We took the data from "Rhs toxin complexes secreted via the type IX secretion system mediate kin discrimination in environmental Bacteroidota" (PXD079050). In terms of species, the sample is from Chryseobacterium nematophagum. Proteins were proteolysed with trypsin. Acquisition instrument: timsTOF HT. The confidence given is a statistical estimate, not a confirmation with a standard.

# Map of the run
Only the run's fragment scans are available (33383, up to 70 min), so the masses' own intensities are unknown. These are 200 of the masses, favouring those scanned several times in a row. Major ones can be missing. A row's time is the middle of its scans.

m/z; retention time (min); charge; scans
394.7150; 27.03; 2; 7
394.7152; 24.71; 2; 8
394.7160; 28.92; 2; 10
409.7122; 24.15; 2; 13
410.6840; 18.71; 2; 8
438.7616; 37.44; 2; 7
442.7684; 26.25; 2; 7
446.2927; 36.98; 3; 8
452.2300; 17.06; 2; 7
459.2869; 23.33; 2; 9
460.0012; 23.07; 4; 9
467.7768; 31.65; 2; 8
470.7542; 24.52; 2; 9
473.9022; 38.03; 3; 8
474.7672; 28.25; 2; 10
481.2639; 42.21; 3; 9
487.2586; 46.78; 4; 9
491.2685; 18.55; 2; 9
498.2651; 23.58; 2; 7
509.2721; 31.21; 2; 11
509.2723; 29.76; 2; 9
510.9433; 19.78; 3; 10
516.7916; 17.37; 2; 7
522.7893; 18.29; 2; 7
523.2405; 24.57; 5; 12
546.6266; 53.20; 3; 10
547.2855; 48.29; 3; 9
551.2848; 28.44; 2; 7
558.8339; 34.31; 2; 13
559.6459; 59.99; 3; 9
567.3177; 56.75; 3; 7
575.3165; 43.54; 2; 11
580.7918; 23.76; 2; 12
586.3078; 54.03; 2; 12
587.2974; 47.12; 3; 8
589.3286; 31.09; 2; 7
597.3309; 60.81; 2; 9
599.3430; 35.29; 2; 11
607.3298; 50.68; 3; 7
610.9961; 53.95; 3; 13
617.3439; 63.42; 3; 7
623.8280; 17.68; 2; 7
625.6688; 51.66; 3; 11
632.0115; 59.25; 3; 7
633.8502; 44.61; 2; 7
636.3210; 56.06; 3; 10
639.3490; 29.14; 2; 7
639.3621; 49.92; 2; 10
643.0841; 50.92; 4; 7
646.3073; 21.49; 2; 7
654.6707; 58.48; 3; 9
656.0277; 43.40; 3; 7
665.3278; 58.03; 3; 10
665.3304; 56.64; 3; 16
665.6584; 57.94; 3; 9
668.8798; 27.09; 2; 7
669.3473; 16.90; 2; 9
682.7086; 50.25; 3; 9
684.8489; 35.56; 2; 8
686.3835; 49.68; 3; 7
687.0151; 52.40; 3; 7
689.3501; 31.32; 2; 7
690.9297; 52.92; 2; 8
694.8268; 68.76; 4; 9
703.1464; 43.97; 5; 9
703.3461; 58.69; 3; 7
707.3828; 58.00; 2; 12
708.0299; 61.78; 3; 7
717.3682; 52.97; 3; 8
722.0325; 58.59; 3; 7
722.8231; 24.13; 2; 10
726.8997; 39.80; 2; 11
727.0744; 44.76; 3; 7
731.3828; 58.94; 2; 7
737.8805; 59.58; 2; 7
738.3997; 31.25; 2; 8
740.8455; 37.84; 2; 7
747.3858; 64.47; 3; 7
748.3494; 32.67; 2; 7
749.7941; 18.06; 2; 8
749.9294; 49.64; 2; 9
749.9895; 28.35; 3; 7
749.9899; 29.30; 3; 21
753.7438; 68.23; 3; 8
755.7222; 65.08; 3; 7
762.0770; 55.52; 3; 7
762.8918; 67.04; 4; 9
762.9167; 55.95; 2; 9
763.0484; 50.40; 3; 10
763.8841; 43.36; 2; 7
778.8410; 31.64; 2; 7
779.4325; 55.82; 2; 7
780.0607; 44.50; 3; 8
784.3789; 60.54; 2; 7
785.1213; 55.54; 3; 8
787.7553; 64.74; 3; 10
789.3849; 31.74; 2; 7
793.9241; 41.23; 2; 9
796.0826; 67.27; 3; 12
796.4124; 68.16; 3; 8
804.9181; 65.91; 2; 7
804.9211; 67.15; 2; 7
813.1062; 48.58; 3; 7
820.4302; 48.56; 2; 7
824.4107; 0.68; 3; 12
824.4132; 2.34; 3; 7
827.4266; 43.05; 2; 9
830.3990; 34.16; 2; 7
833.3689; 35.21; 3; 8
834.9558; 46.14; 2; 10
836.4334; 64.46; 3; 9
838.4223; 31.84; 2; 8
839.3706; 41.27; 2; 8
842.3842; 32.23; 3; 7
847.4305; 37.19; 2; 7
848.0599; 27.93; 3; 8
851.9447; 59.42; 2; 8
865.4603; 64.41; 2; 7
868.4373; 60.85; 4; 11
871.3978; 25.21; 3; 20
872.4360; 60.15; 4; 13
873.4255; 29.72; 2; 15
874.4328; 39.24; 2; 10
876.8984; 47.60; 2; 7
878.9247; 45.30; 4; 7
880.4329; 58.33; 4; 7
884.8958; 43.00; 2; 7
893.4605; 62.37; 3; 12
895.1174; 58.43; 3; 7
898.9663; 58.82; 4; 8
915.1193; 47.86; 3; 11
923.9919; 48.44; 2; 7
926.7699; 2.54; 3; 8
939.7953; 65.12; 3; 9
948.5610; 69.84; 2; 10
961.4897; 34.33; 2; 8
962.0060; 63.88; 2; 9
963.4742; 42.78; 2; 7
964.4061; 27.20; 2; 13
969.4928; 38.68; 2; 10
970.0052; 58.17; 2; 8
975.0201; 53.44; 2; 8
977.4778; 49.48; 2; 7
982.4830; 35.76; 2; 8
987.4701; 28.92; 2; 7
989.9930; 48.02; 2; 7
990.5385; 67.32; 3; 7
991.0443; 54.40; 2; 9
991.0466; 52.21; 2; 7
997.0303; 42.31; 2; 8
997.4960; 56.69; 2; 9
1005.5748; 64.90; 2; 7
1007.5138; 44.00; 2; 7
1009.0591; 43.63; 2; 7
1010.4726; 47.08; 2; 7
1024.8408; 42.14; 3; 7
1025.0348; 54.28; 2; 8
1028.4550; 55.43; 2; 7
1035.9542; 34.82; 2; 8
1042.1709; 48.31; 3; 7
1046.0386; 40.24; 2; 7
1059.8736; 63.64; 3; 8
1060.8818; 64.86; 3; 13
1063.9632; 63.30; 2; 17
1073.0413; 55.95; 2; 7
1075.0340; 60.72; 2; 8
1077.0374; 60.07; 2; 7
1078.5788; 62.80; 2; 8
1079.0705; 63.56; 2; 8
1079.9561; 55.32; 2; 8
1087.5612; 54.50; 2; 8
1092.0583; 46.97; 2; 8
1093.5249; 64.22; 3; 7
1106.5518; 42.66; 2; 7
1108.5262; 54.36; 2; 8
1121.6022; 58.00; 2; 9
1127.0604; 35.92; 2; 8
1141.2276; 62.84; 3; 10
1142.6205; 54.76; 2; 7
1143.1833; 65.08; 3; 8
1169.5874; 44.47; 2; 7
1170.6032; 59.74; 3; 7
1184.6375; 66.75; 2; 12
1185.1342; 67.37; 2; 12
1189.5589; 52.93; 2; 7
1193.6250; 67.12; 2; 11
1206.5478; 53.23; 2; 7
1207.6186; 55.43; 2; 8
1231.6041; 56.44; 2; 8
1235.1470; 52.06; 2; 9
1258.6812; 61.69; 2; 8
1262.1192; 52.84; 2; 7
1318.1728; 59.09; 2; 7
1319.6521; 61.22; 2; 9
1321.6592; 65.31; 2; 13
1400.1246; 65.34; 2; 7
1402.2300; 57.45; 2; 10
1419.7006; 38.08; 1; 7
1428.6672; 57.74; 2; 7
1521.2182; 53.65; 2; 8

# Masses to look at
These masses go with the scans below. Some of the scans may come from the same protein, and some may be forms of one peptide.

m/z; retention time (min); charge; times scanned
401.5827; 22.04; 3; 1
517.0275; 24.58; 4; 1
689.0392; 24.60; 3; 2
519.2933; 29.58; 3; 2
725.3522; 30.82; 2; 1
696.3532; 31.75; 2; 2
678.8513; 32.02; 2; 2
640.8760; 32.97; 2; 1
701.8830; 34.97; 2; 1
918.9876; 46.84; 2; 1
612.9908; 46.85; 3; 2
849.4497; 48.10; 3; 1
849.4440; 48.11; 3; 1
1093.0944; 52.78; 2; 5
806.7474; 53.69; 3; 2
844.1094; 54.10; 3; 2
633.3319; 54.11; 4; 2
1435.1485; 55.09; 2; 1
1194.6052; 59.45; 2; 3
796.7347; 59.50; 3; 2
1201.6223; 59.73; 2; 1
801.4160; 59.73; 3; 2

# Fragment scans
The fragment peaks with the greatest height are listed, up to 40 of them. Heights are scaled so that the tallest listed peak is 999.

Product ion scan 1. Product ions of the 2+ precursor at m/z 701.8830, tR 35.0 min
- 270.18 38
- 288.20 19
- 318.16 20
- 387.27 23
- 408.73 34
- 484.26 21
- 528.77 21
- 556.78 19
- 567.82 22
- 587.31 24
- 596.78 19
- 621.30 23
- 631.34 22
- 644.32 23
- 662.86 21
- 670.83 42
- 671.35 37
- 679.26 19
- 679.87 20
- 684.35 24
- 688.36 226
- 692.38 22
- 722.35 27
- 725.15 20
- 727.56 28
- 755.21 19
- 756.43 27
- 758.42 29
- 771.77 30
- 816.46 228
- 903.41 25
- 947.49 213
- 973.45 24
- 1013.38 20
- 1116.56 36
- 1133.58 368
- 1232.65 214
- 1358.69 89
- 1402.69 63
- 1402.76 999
Marked peaks:
- 387.27: y3
- 631.34: y5
- 688.36: y6
- 816.46: y7
- 408.73: y7²⁺
- 947.49: y8
- 1133.58: y9
- 1232.65: y10
- 270.18: b3
- 587.31: b5
- 1116.56: y9-NH3
- 556.78: b10-NH3²⁺
- 1402.76: precursor
Sequence: AVVWMKGDEIVR 99%
Protein: Fe-S-binding domain-containing protein (D1632_05255, A0A3M7LC55)

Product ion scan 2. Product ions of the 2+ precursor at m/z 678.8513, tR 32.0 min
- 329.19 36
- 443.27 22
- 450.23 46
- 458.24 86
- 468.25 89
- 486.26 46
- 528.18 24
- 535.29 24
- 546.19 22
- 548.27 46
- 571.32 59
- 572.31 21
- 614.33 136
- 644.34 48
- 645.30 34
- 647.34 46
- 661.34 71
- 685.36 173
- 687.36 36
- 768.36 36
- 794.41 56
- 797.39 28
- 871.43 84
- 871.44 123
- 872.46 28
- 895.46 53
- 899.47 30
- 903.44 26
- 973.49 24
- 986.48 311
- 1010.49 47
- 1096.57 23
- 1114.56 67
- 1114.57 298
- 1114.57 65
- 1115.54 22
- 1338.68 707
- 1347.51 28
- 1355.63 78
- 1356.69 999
Marked peaks:
- 329.19: y3
- 458.24: y4
- 571.32: y5
- 685.36: y6
- 871.44: y7
- 986.48: y8
- 1114.57: y9
- 614.33: y10²⁺
- 486.26: b4
- 899.47: b7
- 450.23: b7²⁺
- 1096.57: y9-H2O
- 468.25: b4-H2O
- 768.36: b6-H2O
- 1010.49: b8-H2O
- 1356.69: precursor
Sequence: ELKDWNIEGPR 99%
Protein: Fe-S-binding domain-containing protein (D1632_05255, A0A3M7LC55)

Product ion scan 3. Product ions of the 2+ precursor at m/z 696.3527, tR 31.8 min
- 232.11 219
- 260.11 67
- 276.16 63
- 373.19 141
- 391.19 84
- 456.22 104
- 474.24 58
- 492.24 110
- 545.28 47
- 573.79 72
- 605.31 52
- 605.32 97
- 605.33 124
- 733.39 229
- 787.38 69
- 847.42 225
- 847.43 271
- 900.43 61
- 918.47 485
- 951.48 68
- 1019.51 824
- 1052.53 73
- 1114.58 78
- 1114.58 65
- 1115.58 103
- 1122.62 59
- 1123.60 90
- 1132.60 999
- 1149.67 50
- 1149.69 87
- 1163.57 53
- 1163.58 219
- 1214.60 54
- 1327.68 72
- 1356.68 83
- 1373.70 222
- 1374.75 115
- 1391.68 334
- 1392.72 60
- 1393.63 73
Marked peaks:
- 276.16: y2
- 391.19: y3
- 492.24: y4
- 605.32: y5
- 733.39: y6
- 847.43: y7
- 918.47: y8
- 1019.51: y9
- 1132.60: y10
- 260.11: b2
- 373.19: b3
- 474.24: b4
- 545.28: b5
- 787.38: b7
- 1114.58: y10-H2O
- 1115.58: y10-NH3
- 456.22: b4-H2O
- 232.11: a2
Sequence: C[Carbamidomethyl]VLTANQLTDTR 99%
Protein: Fe-S-binding domain-containing protein (D1632_05255, A0A3M7LC55)

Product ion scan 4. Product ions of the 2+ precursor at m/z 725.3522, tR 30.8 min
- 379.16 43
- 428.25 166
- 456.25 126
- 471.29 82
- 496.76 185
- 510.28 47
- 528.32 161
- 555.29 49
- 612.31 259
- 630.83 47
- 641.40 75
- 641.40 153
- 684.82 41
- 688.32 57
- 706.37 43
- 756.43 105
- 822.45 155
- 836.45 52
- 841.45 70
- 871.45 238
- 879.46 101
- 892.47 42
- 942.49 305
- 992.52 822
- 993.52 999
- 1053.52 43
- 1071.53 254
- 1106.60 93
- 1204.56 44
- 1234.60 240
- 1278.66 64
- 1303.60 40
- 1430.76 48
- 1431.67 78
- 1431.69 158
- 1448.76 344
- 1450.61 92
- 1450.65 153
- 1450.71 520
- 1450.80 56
Marked peaks:
- 471.29: y4
- 528.32: y5
- 641.40: y6
- 756.43: y7
- 871.45: y8
- 942.49: y9
- 1071.53: y10
- 1234.60: y11
- 379.16: b3
- 1053.52: y10-H2O
Sequence: NTYEADDLGPNIK 99%
Protein: Fe-S-binding domain-containing protein (D1632_05255, A0A3M7LC55)

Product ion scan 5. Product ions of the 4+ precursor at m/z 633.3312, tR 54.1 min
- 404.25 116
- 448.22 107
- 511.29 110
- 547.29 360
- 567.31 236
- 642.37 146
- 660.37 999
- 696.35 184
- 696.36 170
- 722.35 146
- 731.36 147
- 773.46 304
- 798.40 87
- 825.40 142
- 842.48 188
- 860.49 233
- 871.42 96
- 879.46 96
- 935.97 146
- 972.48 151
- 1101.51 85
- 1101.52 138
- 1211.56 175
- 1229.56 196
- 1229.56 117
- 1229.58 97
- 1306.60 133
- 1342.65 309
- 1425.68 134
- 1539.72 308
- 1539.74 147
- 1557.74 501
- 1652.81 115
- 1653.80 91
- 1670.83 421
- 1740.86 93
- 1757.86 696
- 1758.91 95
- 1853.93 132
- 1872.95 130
Marked peaks:
- 404.25: y3
- 567.31: y4
- 696.36: y5
- 825.40: y6
- 972.48: y7
- 1101.51: y8
- 1229.56: y9
- 1342.65: y10
- 722.35: y11²⁺
- 1557.74: y12
- 1670.83: y13
- 1757.86: y14
- 935.97: y15²⁺
- 448.22: b4
- 547.29: b5
- 660.37: b6
- 773.46: b7
- 860.49: b8
- 1211.56: y9-H2O
- 1425.68: y11-H2O
- 1539.74: y12-H2O
- 1652.81: y13-H2O
- 1653.80: y13-NH3
- 1740.86: y14-NH3
- 1853.93: y15-NH3
- 642.37: b6-H2O
- 842.48: b8-H2O
Sequence: KTSMVLLSLNTLQEFEEYKEK 99%
Protein: Immunity MXAN-0049 protein domain-containing protein (D1632_00150, A0A3M7LGF3)

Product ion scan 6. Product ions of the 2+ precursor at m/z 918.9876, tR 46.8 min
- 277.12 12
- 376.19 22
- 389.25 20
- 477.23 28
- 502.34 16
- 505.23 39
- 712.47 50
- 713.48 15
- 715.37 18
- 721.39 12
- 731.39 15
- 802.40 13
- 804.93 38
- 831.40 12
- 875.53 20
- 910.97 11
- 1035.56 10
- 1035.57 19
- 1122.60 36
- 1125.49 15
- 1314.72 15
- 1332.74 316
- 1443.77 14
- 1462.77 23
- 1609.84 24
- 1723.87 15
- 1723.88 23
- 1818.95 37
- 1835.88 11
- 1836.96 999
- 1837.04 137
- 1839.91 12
Marked peaks:
- 389.25: y3
- 502.34: y4
- 712.47: y6
- 875.53: y7
- 1035.57: y8
- 1122.60: y9
- 1332.74: y11
- 731.39: y12²⁺
- 804.93: y13²⁺
- 1723.87: y14
- 376.19: b3
- 505.23: b4
- 715.37: b6
- 802.40: b7
- 1125.49: b9
- 1314.72: y11-H2O
- 1443.77: y12-H2O
- 477.23: a4
- 1836.96: precursor
Sequence: LDFEPLSC[Carbamidomethyl]YPIINKK 99%
Protein: Immunity MXAN-0049 protein domain-containing protein (D1632_00150, A0A3M7LGF3)

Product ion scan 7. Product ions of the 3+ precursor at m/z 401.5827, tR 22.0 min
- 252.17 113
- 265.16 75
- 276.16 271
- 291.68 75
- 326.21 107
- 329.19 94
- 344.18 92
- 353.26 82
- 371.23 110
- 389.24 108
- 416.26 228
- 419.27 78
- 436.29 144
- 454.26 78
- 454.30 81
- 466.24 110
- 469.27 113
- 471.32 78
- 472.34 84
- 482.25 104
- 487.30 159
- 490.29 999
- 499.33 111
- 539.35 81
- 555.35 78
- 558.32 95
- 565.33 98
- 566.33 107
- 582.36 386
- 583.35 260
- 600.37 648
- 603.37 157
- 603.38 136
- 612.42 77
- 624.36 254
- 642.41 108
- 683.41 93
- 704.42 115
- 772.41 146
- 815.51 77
Marked peaks:
- 276.16: y2
- 389.24: y3
- 490.29: y4
- 603.37: y5
- 704.42: y6
- 499.33: b4
- 600.37: b5
- 371.23: y3-H2O
- 582.36: b5-H2O
- 583.35: b5-NH3
- 291.68: b5-H2O²⁺
- 344.18: internal LET
Sequence: KKLETITIEK 99%
Protein: Immunity MXAN-0049 protein domain-containing protein (D1632_00150, A0A3M7LGF3)
Probably mixed in: HSQLLHAGAIR (3+, m/z 401.56): y4 416.26, b4 466.24, y5 487.30, y6 624.36

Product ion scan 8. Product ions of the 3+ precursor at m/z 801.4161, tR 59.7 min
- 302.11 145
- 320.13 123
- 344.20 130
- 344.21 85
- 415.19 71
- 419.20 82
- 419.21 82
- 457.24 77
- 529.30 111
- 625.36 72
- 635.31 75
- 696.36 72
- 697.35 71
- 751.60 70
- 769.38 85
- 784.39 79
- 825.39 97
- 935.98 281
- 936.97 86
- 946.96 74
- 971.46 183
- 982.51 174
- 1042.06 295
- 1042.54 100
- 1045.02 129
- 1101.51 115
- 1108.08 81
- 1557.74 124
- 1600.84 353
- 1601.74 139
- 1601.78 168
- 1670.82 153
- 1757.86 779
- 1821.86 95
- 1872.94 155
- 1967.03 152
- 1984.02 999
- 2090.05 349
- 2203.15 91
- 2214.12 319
Relative to scan 5, this peptide measures about 128.07 Da lighter. Shared peaks include that scan's y5, y6, y8, y12, y13, y14 and y15²⁺.
Marked peaks:
- 696.36: y5
- 825.39: y6
- 1101.51: y8
- 1557.74: y12
- 1670.82: y13
- 1757.86: y14
- 935.98: y15²⁺
- 1984.02: y16
- 1042.06: y17²⁺
- 2214.12: y18
- 320.13: b3
- 419.20: b4
- 1967.03: y16-NH3
- 302.11: b3-H2O
- 344.20: internal MVL
Sequence: TSMVLLSLNTLQEFEEYKEK 99%
Protein: Immunity MXAN-0049 protein domain-containing protein (D1632_00150, A0A3M7LGF3)

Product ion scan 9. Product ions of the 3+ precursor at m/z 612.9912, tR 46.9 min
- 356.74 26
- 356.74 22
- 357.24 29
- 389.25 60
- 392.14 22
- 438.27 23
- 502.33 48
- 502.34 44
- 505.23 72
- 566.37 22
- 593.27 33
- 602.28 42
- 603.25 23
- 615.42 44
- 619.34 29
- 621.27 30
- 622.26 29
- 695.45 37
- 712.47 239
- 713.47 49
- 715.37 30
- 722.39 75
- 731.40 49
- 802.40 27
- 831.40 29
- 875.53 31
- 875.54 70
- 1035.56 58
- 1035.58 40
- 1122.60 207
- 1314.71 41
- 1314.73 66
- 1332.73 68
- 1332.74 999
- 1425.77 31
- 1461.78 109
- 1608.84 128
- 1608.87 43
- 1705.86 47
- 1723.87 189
The same neutral mass as scan 6, at another charge and at about the same time. Recurring here: scan 6's y4, y6, y7, y8, y9, y11, y12²⁺ and y14.
Marked peaks:
- 389.25: y3
- 502.33: y4
- 615.42: y5
- 712.47: y6
- 356.74: y6²⁺
- 875.53: y7
- 438.27: y7²⁺
- 1035.56: y8
- 1122.60: y9
- 1332.74: y11
- 1461.78: y12
- 731.40: y12²⁺
- 1608.84: y13
- 1723.87: y14
- 505.23: b4
- 602.28: b5
- 715.37: b6
- 802.40: b7
- 695.45: y6-NH3
- 1314.73: y11-H2O
- 722.39: y12-H2O²⁺
- 1705.86: y14-H2O
- 392.14: internal DFE
- 566.37: internal PIINK
- 621.27: internal PLSC[Carbamidomethyl]Y
Sequence: LDFEPLSC[Carbamidomethyl]YPIINKK 99%
Protein: Immunity MXAN-0049 protein domain-containing protein (D1632_00150, A0A3M7LGF3)

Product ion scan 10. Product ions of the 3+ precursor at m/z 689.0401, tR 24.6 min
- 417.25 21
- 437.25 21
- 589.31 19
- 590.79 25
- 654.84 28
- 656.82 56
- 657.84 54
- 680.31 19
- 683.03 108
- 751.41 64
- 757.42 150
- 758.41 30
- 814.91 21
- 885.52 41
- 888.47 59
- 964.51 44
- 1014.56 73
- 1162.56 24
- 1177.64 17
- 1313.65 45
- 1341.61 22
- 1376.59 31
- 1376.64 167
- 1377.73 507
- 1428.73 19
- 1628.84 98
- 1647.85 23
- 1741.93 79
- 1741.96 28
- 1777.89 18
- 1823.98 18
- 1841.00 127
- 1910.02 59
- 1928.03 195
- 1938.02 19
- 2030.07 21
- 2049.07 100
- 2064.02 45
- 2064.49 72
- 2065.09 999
Marked peaks:
- 417.25: y3
- 757.42: y6
- 885.52: y7
- 1014.56: y8
- 1177.64: y9
- 589.31: y9²⁺
- 657.84: y10²⁺
- 1428.73: y11
- 1628.84: y13
- 1741.93: y14
- 1841.00: y15
- 1928.03: y16
- 964.51: y16²⁺
- 437.25: b4
- 751.41: b7
- 888.47: b8
- 590.79: b10²⁺
- 654.84: b11²⁺
- 1777.89: b15
- 1823.98: y15-NH3
- 1910.02: y16-H2O
- 1162.56: b10-H2O
- 758.41: b13-H2O²⁺
- 683.03: precursor-H2O³⁺
- 2065.09: precursor
Sequence: HSVISLNHYEKPKDELR 99%
Protein: Fe-S-binding domain-containing protein (D1632_05255, A0A3M7LC55)

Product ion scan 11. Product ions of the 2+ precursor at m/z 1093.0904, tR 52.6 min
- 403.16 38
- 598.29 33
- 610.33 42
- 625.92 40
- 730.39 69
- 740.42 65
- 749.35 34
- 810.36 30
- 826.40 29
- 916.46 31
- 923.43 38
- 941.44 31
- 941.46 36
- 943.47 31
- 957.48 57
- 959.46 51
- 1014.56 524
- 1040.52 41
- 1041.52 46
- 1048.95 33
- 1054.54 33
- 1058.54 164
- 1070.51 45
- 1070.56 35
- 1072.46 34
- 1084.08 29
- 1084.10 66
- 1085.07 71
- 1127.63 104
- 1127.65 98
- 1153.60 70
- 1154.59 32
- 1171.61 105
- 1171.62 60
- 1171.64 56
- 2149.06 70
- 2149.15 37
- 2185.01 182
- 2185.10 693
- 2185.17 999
Marked peaks:
- 1014.56: y10
- 1127.65: y11
- 959.46: b9
- 1058.54: b10
- 1171.62: b11
- 610.33: b6-H2O
- 941.46: b9-H2O
- 1040.52: b10-H2O
- 1041.52: b10-NH3
- 1153.60: b11-H2O
- 1154.59: b11-NH3
- 1084.08: precursor-H2O²⁺
- 2185.17: precursor
Sequence: ITIDGQTTEVLPGTSILEAAR 60% or something else 40%
Protein: Fe-S-binding domain-containing protein (D1632_05255, A0A3M7LC55), if the peptide is right

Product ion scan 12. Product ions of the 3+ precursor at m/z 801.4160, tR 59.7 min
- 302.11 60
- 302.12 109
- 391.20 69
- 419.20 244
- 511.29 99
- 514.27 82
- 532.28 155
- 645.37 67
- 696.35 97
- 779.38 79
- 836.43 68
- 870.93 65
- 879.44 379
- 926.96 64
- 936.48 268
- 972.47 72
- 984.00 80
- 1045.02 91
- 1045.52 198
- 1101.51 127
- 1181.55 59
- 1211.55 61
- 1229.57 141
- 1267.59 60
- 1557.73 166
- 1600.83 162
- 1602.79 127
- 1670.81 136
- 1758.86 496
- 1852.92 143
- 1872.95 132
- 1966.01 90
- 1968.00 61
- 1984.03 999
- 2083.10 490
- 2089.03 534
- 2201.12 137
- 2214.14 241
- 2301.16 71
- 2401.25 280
Same precursor as scan 8 and at about the same time. Shared peaks include scan 8's b4, y5, y8, y12, y16 and y18.
Marked peaks:
- 696.35: y5
- 972.47: y7
- 1101.51: y8
- 1229.57: y9
- 1557.73: y12
- 779.38: y12²⁺
- 879.44: y14²⁺
- 1984.03: y16
- 2083.10: y17
- 2214.14: y18
- 2301.16: y19
- 419.20: b4
- 532.28: b5
- 645.37: b6
- 1211.55: y9-H2O
- 870.93: y14-NH3²⁺
- 1852.92: y15-H2O
- 1966.01: y16-H2O
- 984.00: y16-NH3²⁺
- 302.12: b3-H2O
- 514.27: b5-H2O
- 391.20: a4
Sequence: TSMVLLSLNTLQEFEEYKEK 99%
Protein: Immunity MXAN-0049 protein domain-containing protein (D1632_00150, A0A3M7LGF3)

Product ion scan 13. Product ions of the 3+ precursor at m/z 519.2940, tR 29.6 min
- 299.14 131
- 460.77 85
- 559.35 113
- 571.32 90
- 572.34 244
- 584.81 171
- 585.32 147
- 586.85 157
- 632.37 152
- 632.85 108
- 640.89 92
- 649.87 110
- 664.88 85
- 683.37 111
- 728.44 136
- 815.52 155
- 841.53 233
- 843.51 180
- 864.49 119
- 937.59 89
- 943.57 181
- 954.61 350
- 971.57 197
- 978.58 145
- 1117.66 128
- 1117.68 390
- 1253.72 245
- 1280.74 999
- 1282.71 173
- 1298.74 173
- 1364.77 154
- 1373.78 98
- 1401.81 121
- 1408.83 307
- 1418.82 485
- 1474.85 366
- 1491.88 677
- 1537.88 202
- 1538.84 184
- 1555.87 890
Marked peaks:
- 572.34: y5
- 728.44: y6
- 841.53: y7
- 954.61: y8
- 1117.68: y9
- 559.35: y9²⁺
- 1280.74: y10
- 1408.83: y11
- 584.81: b9²⁺
- 937.59: y8-NH3
- 632.85: b10-NH3²⁺
- 1555.87: precursor
Sequence: M[Oxidation]KYYLIRPSLQK 99%
Protein: Immunity MXAN-0049 protein domain-containing protein (D1632_00150, A0A3M7LGF3)

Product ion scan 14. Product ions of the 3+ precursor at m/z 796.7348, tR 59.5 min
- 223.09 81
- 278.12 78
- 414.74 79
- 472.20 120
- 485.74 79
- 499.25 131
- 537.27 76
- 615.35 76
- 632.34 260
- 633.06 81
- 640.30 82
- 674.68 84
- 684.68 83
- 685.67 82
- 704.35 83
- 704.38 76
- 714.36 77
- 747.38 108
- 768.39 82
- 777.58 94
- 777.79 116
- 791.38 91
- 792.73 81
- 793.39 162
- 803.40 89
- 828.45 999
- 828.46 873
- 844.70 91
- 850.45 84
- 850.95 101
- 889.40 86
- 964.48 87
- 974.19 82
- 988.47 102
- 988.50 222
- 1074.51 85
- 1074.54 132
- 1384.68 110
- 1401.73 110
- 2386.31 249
Marked peaks:
- 632.34: y6
- 828.46: y8
- 988.50: y9
- 793.39: y15²⁺
- 803.40: b7
- 485.74: y9-H2O²⁺
Sequence: ALDNEFIGNVIDVC[Carbamidomethyl]PVGALTDR 60% or something else 40%
Protein: Fe-S-binding domain-containing protein (D1632_05255, A0A3M7LC55), if the peptide is right

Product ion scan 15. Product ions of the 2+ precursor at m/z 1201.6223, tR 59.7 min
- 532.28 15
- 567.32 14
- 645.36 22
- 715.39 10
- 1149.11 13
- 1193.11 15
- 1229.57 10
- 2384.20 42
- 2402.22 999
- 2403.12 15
Same neutral mass as scan 12, in a different charge state and at about the same time. Shared peaks include that scan's b5, b6 and y9.
Marked peaks:
- 567.32: y4
- 1229.57: y9
- 532.28: b5
- 645.36: b6
- 1193.11: precursor-NH3²⁺
- 2402.22: precursor
Sequence: TSMVLLSLNTLQEFEEYKEK 60% or something else 40%
Protein: Immunity MXAN-0049 protein domain-containing protein (D1632_00150, A0A3M7LGF3), if the peptide is right

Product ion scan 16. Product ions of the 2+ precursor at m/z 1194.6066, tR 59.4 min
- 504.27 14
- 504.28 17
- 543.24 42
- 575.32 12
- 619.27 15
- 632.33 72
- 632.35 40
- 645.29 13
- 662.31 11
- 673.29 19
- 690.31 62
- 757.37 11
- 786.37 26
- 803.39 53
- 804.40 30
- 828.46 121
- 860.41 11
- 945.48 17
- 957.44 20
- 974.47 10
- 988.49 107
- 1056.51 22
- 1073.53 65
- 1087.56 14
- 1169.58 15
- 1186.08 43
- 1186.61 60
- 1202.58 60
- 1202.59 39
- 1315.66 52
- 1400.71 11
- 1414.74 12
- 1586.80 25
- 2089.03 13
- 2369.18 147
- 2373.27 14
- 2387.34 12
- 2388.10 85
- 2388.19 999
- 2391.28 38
Marked peaks:
- 504.28: y4
- 575.32: y5
- 632.33: y6
- 828.46: y8
- 988.49: y9
- 1087.56: y10
- 1202.58: y11
- 1315.66: y12
- 1414.74: y13
- 2089.03: y19
- 543.24: b5
- 690.31: b6
- 803.39: b7
- 860.41: b8
- 974.47: b9
- 1073.53: b10
- 1186.61: b11
- 1400.71: b13
- 673.29: b6-NH3
- 786.37: b7-NH3
- 957.44: b9-NH3
- 1056.51: b10-NH3
- 1169.58: b11-NH3
- 662.31: a6
- 1186.08: precursor-NH3²⁺
- 2388.19: precursor
Sequence: ALDNEFIGNVIDVC[Carbamidomethyl]PVGALTDR 99%
Protein: Fe-S-binding domain-containing protein (D1632_05255, A0A3M7LC55)

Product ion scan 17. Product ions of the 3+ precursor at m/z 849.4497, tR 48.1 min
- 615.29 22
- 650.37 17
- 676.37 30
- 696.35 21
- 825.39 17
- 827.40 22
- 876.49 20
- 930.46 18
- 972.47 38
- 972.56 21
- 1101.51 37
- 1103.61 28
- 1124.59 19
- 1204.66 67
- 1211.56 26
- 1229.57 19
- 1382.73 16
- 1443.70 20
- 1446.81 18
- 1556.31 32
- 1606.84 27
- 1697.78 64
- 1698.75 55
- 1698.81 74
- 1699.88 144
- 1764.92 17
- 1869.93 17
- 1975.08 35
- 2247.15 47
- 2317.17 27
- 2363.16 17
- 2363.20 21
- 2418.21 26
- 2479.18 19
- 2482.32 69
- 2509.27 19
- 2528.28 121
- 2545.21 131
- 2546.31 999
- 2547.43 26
Compared with scan 5, the neutral mass is about 16.03 Da heavier. The peaks in common include that scan's y5, y6, y7, y8 and y9.
Marked peaks:
- 696.35: y5
- 825.39: y6
- 972.47: y7
- 1101.51: y8
- 1229.57: y9
- 615.29: y9²⁺
- 1443.70: y11
- 2317.17: y19
- 2418.21: y20
- 676.37: b6
- 876.49: b8
- 1103.61: b10
- 1204.66: b11
- 1211.56: y9-H2O
- 827.40: y13-NH3²⁺
- 972.56: b9-NH3
- 650.37: b12-H2O²⁺
- 2546.31: precursor
Sequence: KTSM[Oxidation]VLLSLNTLQEFEEYKEK 99%
Protein: Immunity MXAN-0049 protein domain-containing protein (D1632_00150, A0A3M7LGF3)

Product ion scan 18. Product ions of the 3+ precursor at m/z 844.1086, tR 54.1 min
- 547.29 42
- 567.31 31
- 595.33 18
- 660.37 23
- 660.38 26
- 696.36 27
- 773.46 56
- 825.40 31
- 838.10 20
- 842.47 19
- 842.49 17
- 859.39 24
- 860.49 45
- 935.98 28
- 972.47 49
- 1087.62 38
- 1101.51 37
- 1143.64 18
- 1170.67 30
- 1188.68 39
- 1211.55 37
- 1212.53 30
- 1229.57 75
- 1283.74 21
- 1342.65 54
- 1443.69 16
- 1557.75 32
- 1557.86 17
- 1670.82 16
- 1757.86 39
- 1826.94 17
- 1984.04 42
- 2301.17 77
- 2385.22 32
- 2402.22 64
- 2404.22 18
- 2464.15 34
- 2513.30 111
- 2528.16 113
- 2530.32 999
Same neutral mass as scan 5, in a different charge state and at about the same time. Recurring here: that scan's y7, y8, y9, y10, y12, y13, y14 and y15²⁺.
Marked peaks:
- 567.31: y4
- 696.36: y5
- 825.40: y6
- 972.47: y7
- 1101.51: y8
- 1229.57: y9
- 1342.65: y10
- 1443.69: y11
- 1557.75: y12
- 1670.82: y13
- 1757.86: y14
- 935.98: y15²⁺
- 1984.04: y16
- 2301.17: y19
- 2402.22: y20
- 547.29: b5
- 660.38: b6
- 773.46: b7
- 860.49: b8
- 1087.62: b10
- 1188.68: b11
- 1211.55: y9-H2O
- 1212.53: y9-NH3
- 2385.22: y20-NH3
- 842.49: b8-H2O
- 1170.67: b11-H2O
- 1283.74: b12-H2O
- 838.10: precursor-H2O³⁺
- 2530.32: precursor
Sequence: KTSMVLLSLNTLQEFEEYKEK 99%
Protein: Immunity MXAN-0049 protein domain-containing protein (D1632_00150, A0A3M7LGF3)

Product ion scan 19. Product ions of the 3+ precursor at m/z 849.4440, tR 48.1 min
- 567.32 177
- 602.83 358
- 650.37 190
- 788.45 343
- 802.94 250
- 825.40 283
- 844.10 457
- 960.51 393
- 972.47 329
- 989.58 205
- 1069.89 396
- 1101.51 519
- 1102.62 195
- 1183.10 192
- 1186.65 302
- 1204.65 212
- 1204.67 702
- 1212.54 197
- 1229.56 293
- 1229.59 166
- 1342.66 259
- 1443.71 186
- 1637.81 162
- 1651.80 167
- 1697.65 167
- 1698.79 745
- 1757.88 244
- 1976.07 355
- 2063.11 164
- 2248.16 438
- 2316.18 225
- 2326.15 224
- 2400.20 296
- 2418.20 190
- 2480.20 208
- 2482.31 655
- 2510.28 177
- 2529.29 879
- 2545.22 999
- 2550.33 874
Same precursor as scan 17 and at about the same time. The peaks in common include that scan's b11, y6, y7, y8, y9, y11 and y20.
Marked peaks:
- 567.32: y4
- 825.40: y6
- 972.47: y7
- 1101.51: y8
- 1229.56: y9
- 1342.66: y10
- 1443.71: y11
- 1757.88: y14
- 2418.20: y20
- 989.58: b9
- 1204.67: b11
- 602.83: b11²⁺
- 2400.20: b20
- 1212.54: y9-NH3
- 1186.65: b11-H2O
- 650.37: b12-H2O²⁺
Sequence: KTSM[Oxidation]VLLSLNTLQEFEEYKEK 99%
Protein: Immunity MXAN-0049 protein domain-containing protein (D1632_00150, A0A3M7LGF3)

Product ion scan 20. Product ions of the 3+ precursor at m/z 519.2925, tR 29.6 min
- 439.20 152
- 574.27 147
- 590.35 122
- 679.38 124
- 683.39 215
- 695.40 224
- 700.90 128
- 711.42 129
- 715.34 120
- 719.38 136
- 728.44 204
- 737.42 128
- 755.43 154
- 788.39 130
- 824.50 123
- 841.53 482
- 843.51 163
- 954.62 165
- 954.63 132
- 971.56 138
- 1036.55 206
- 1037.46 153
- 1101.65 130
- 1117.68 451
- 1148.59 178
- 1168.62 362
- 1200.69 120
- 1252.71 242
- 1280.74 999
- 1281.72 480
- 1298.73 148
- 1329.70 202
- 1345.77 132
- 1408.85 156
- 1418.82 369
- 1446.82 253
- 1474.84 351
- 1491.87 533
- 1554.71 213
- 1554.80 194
The same precursor as scan 13 and at about the same time. Recurring here: scan 13's y6, y7, y8, y9, y10 and y11.
Marked peaks:
- 728.44: y6
- 841.53: y7
- 954.62: y8
- 1117.68: y9
- 1280.74: y10
- 1408.85: y11
- 439.20: b3
- 715.34: b5
- 1168.62: b9
- 1281.72: b10
- 711.42: y6-NH3
- 824.50: y7-NH3
- 1345.77: b11-CH4SO
Sequence: M[Oxidation]KYYLIRPSLQK 99%
Protein: Immunity MXAN-0049 protein domain-containing protein (D1632_00150, A0A3M7LGF3)

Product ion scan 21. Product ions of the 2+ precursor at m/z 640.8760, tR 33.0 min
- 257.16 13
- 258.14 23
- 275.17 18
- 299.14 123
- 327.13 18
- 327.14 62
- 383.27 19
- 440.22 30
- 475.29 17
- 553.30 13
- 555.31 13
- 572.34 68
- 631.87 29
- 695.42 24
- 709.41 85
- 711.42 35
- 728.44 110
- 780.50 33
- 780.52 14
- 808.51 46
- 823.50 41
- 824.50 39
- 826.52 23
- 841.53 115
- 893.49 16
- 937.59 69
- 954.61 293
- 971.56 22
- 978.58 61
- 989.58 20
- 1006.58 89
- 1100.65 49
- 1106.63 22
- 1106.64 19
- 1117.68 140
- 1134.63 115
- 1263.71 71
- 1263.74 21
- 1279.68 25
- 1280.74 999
Relative to scan 20, the neutral mass is about 275.12 Da lighter. The peaks in common include that scan's y6, y7, y8 and y9. Shifted by that mass: scan 20's b5 to 440.22 (b3 here), b9 to 893.49 (b7 here), b10 to 1006.58 (b8 here).
Marked peaks:
- 275.17: y2
- 475.29: y4
- 572.34: y5
- 728.44: y6
- 841.53: y7
- 954.61: y8
- 1117.68: y9
- 327.14: b2
- 440.22: b3
- 553.30: b4
- 709.41: b5
- 893.49: b7
- 1006.58: b8
- 1134.63: b9
- 257.16: y2-H2O
- 258.14: y2-NH3
- 555.31: y5-NH3
- 711.42: y6-NH3
- 823.50: y7-H2O
- 824.50: y7-NH3
- 937.59: y8-NH3
- 1100.65: y9-NH3
- 299.14: a2
- 978.58: a8
- 1106.64: a9
- 631.87: precursor-H2O²⁺
- 1280.74: precursor
- 383.27: internal LIR
Sequence: YYLIRPSLQK 99%
Protein: Immunity MXAN-0049 protein domain-containing protein (D1632_00150, A0A3M7LGF3)

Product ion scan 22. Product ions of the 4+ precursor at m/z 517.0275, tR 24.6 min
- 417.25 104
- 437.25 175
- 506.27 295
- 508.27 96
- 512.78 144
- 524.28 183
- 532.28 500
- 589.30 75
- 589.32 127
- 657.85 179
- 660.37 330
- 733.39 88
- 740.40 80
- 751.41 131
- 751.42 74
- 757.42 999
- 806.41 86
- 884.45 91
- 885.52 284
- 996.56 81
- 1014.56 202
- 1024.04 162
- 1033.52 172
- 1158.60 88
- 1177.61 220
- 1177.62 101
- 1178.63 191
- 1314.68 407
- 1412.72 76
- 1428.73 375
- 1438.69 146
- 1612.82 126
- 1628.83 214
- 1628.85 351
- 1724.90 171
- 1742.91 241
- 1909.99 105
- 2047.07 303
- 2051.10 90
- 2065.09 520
The same neutral mass as scan 10, at another charge and at about the same time. The peaks in common include scan 10's y6, y7, y8, y9, y9²⁺, y10²⁺, y11 and y13.
Marked peaks:
- 417.25: y3
- 532.28: y4
- 660.37: y5
- 757.42: y6
- 885.52: y7
- 1014.56: y8
- 1177.62: y9
- 589.32: y9²⁺
- 1314.68: y10
- 657.85: y10²⁺
- 1428.73: y11
- 1628.83: y13
- 437.25: b4
- 524.28: b5
- 751.41: b7
- 740.40: y6-NH3
- 996.56: y8-H2O
- 806.41: y13-NH3²⁺
- 1724.90: y14-NH3
- 506.27: b5-H2O
- 733.39: b7-H2O
- 1033.52: b9-H2O
- 2065.09: precursor
Sequence: HSVISLNHYEKPKDELR 99%
Protein: Fe-S-binding domain-containing protein (D1632_05255, A0A3M7LC55)

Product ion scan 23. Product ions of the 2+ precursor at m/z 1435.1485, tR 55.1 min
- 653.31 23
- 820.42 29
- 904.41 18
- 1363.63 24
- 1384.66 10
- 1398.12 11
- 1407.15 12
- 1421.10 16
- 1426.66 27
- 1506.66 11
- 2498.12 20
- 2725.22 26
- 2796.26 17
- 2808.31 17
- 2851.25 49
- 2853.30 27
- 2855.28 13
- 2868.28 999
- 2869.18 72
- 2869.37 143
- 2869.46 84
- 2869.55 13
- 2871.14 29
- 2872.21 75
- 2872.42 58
Marked peaks:
- 653.31: y4
- 1363.63: y10
- 2498.12: y20
- 1506.66: b13
Sequence: EIENQGC[Carbamidomethyl]TGLEFQPSYLSYYEWR 60% or something else 40%
Protein: Immunity MXAN-0049 protein domain-containing protein (D1632_00150, A0A3M7LGF3), if the peptide is right

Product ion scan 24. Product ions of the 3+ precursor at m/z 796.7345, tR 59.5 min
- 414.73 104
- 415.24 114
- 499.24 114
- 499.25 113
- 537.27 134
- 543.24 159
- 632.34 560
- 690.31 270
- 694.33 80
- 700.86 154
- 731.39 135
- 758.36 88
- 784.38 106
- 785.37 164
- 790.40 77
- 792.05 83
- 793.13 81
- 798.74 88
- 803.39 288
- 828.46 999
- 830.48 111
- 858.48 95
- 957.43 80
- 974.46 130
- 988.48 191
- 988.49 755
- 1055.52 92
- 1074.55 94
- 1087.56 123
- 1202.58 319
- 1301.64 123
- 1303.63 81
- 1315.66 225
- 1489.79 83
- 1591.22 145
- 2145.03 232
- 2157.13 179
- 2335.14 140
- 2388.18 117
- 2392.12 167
Same neutral mass as scan 16, in a different charge state and at about the same time. The peaks in common include scan 16's b7, b9, y6, y8, y9, y10, y11 and y12.
Marked peaks:
- 632.34: y6
- 828.46: y8
- 414.73: y8²⁺
- 988.49: y9
- 1087.56: y10
- 1202.58: y11
- 1315.66: y12
- 543.24: b5
- 690.31: b6
- 803.39: b7
- 974.46: b9
- 1301.64: b12
- 957.43: b9-NH3
- 1055.52: b10-H2O
- 2388.18: precursor
Sequence: ALDNEFIGNVIDVC[Carbamidomethyl]PVGALTDR 99%
Protein: Fe-S-binding domain-containing protein (D1632_05255, A0A3M7LC55)

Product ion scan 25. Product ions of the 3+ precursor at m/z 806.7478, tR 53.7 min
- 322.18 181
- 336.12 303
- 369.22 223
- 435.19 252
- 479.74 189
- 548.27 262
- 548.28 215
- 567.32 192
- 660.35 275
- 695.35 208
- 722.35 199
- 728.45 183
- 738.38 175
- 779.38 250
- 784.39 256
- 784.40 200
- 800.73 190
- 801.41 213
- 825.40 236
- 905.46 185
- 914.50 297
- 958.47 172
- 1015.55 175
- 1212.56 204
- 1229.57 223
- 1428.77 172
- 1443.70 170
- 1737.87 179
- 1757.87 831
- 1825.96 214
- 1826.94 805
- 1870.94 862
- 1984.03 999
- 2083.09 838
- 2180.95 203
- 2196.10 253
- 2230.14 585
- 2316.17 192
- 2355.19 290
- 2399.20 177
Compared with scan 8, this peptide measures about 16.00 Da heavier. Shared peaks include scan 8's y6, y14 and y16. Shifted by that mass: scan 8's b3 to 336.12, b4 to 435.19, y18 to 2230.14.
Marked peaks:
- 567.32: y4
- 825.40: y6
- 1229.57: y9
- 1443.70: y11
- 722.35: y11²⁺
- 779.38: y12²⁺
- 1757.87: y14
- 1870.94: y15
- 1984.03: y16
- 2083.09: y17
- 2230.14: y18
- 336.12: b3
- 435.19: b4
- 548.27: b5
- 1212.56: y9-NH3
- 1428.77: b13-H2O
- 800.73: precursor-H2O³⁺
Sequence: TSM[Oxidation]VLLSLNTLQEFEEYKEK 99%
Protein: Immunity MXAN-0049 protein domain-containing protein (D1632_00150, A0A3M7LGF3)

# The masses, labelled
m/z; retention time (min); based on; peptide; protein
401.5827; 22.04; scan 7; KKLETITIEK; Immunity MXAN-0049 protein domain-containing protein (A0A3M7LGF3)
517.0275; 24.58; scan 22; HSVISLNHYEKPKDELR; Fe-S-binding domain-containing protein (A0A3M7LC55)
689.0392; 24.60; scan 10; HSVISLNHYEKPKDELR; Fe-S-binding domain-containing protein (A0A3M7LC55)
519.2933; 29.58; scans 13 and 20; M[Oxidation]KYYLIRPSLQK; Immunity MXAN-0049 protein domain-containing protein (A0A3M7LGF3)
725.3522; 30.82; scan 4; NTYEADDLGPNIK; Fe-S-binding domain-containing protein (A0A3M7LC55)
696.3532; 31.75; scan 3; C[Carbamidomethyl]VLTANQLTDTR; Fe-S-binding domain-containing protein (A0A3M7LC55)
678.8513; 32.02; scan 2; ELKDWNIEGPR; Fe-S-binding domain-containing protein (A0A3M7LC55)
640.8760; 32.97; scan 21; YYLIRPSLQK; Immunity MXAN-0049 protein domain-containing protein (A0A3M7LGF3)
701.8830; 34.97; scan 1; AVVWMKGDEIVR; Fe-S-binding domain-containing protein (A0A3M7LC55)
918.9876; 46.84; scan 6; LDFEPLSC[Carbamidomethyl]YPIINKK; Immunity MXAN-0049 protein domain-containing protein (A0A3M7LGF3)
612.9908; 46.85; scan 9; LDFEPLSC[Carbamidomethyl]YPIINKK; Immunity MXAN-0049 protein domain-containing protein (A0A3M7LGF3)
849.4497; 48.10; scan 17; KTSM[Oxidation]VLLSLNTLQEFEEYKEK; Immunity MXAN-0049 protein domain-containing protein (A0A3M7LGF3)
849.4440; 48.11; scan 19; KTSM[Oxidation]VLLSLNTLQEFEEYKEK; Immunity MXAN-0049 protein domain-containing protein (A0A3M7LGF3)
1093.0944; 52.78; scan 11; ITIDGQTTEVLPGTSILEAAR (uncertain); Fe-S-binding domain-containing protein (A0A3M7LC55), if the peptide is right
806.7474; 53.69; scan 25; TSM[Oxidation]VLLSLNTLQEFEEYKEK; Immunity MXAN-0049 protein domain-containing protein (A0A3M7LGF3)
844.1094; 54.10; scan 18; KTSMVLLSLNTLQEFEEYKEK; Immunity MXAN-0049 protein domain-containing protein (A0A3M7LGF3)
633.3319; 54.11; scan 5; KTSMVLLSLNTLQEFEEYKEK; Immunity MXAN-0049 protein domain-containing protein (A0A3M7LGF3)
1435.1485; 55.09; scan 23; EIENQGC[Carbamidomethyl]TGLEFQPSYLSYYEWR (uncertain); Immunity MXAN-0049 protein domain-containing protein (A0A3M7LGF3), if the peptide is right
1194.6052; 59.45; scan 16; ALDNEFIGNVIDVC[Carbamidomethyl]PVGALTDR; Fe-S-binding domain-containing protein (A0A3M7LC55)
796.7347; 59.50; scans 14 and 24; ALDNEFIGNVIDVC[Carbamidomethyl]PVGALTDR; Fe-S-binding domain-containing protein (A0A3M7LC55)
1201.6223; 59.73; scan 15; TSMVLLSLNTLQEFEEYKEK (uncertain); Immunity MXAN-0049 protein domain-containing protein (A0A3M7LGF3), if the peptide is right
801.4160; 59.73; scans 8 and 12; TSMVLLSLNTLQEFEEYKEK; Immunity MXAN-0049 protein domain-containing protein (A0A3M7LGF3)

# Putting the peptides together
- Scans 1, 2, 3, 4, 10, 16, 22 and 24: 6 peptides of Fe-S-binding domain-containing protein (D1632_05255, A0A3M7LC55). These scans cover residues 146-158, 170-181, 201-222, 249-260, 285-295 and 300-316 of its 332 residues. Scans 11 and 14 may belong here too.
- Scans 5, 6, 7, 8, 9, 12, 13, 17, 18, 19, 20, 21 and 25: 6 peptides of Immunity MXAN-0049 protein domain-containing protein (D1632_00150, A0A3M7LGF3). These scans cover residues 1-12, 44-58, 143-163 and 166-175 of its 239 residues. Scans 15 and 23 may belong here too.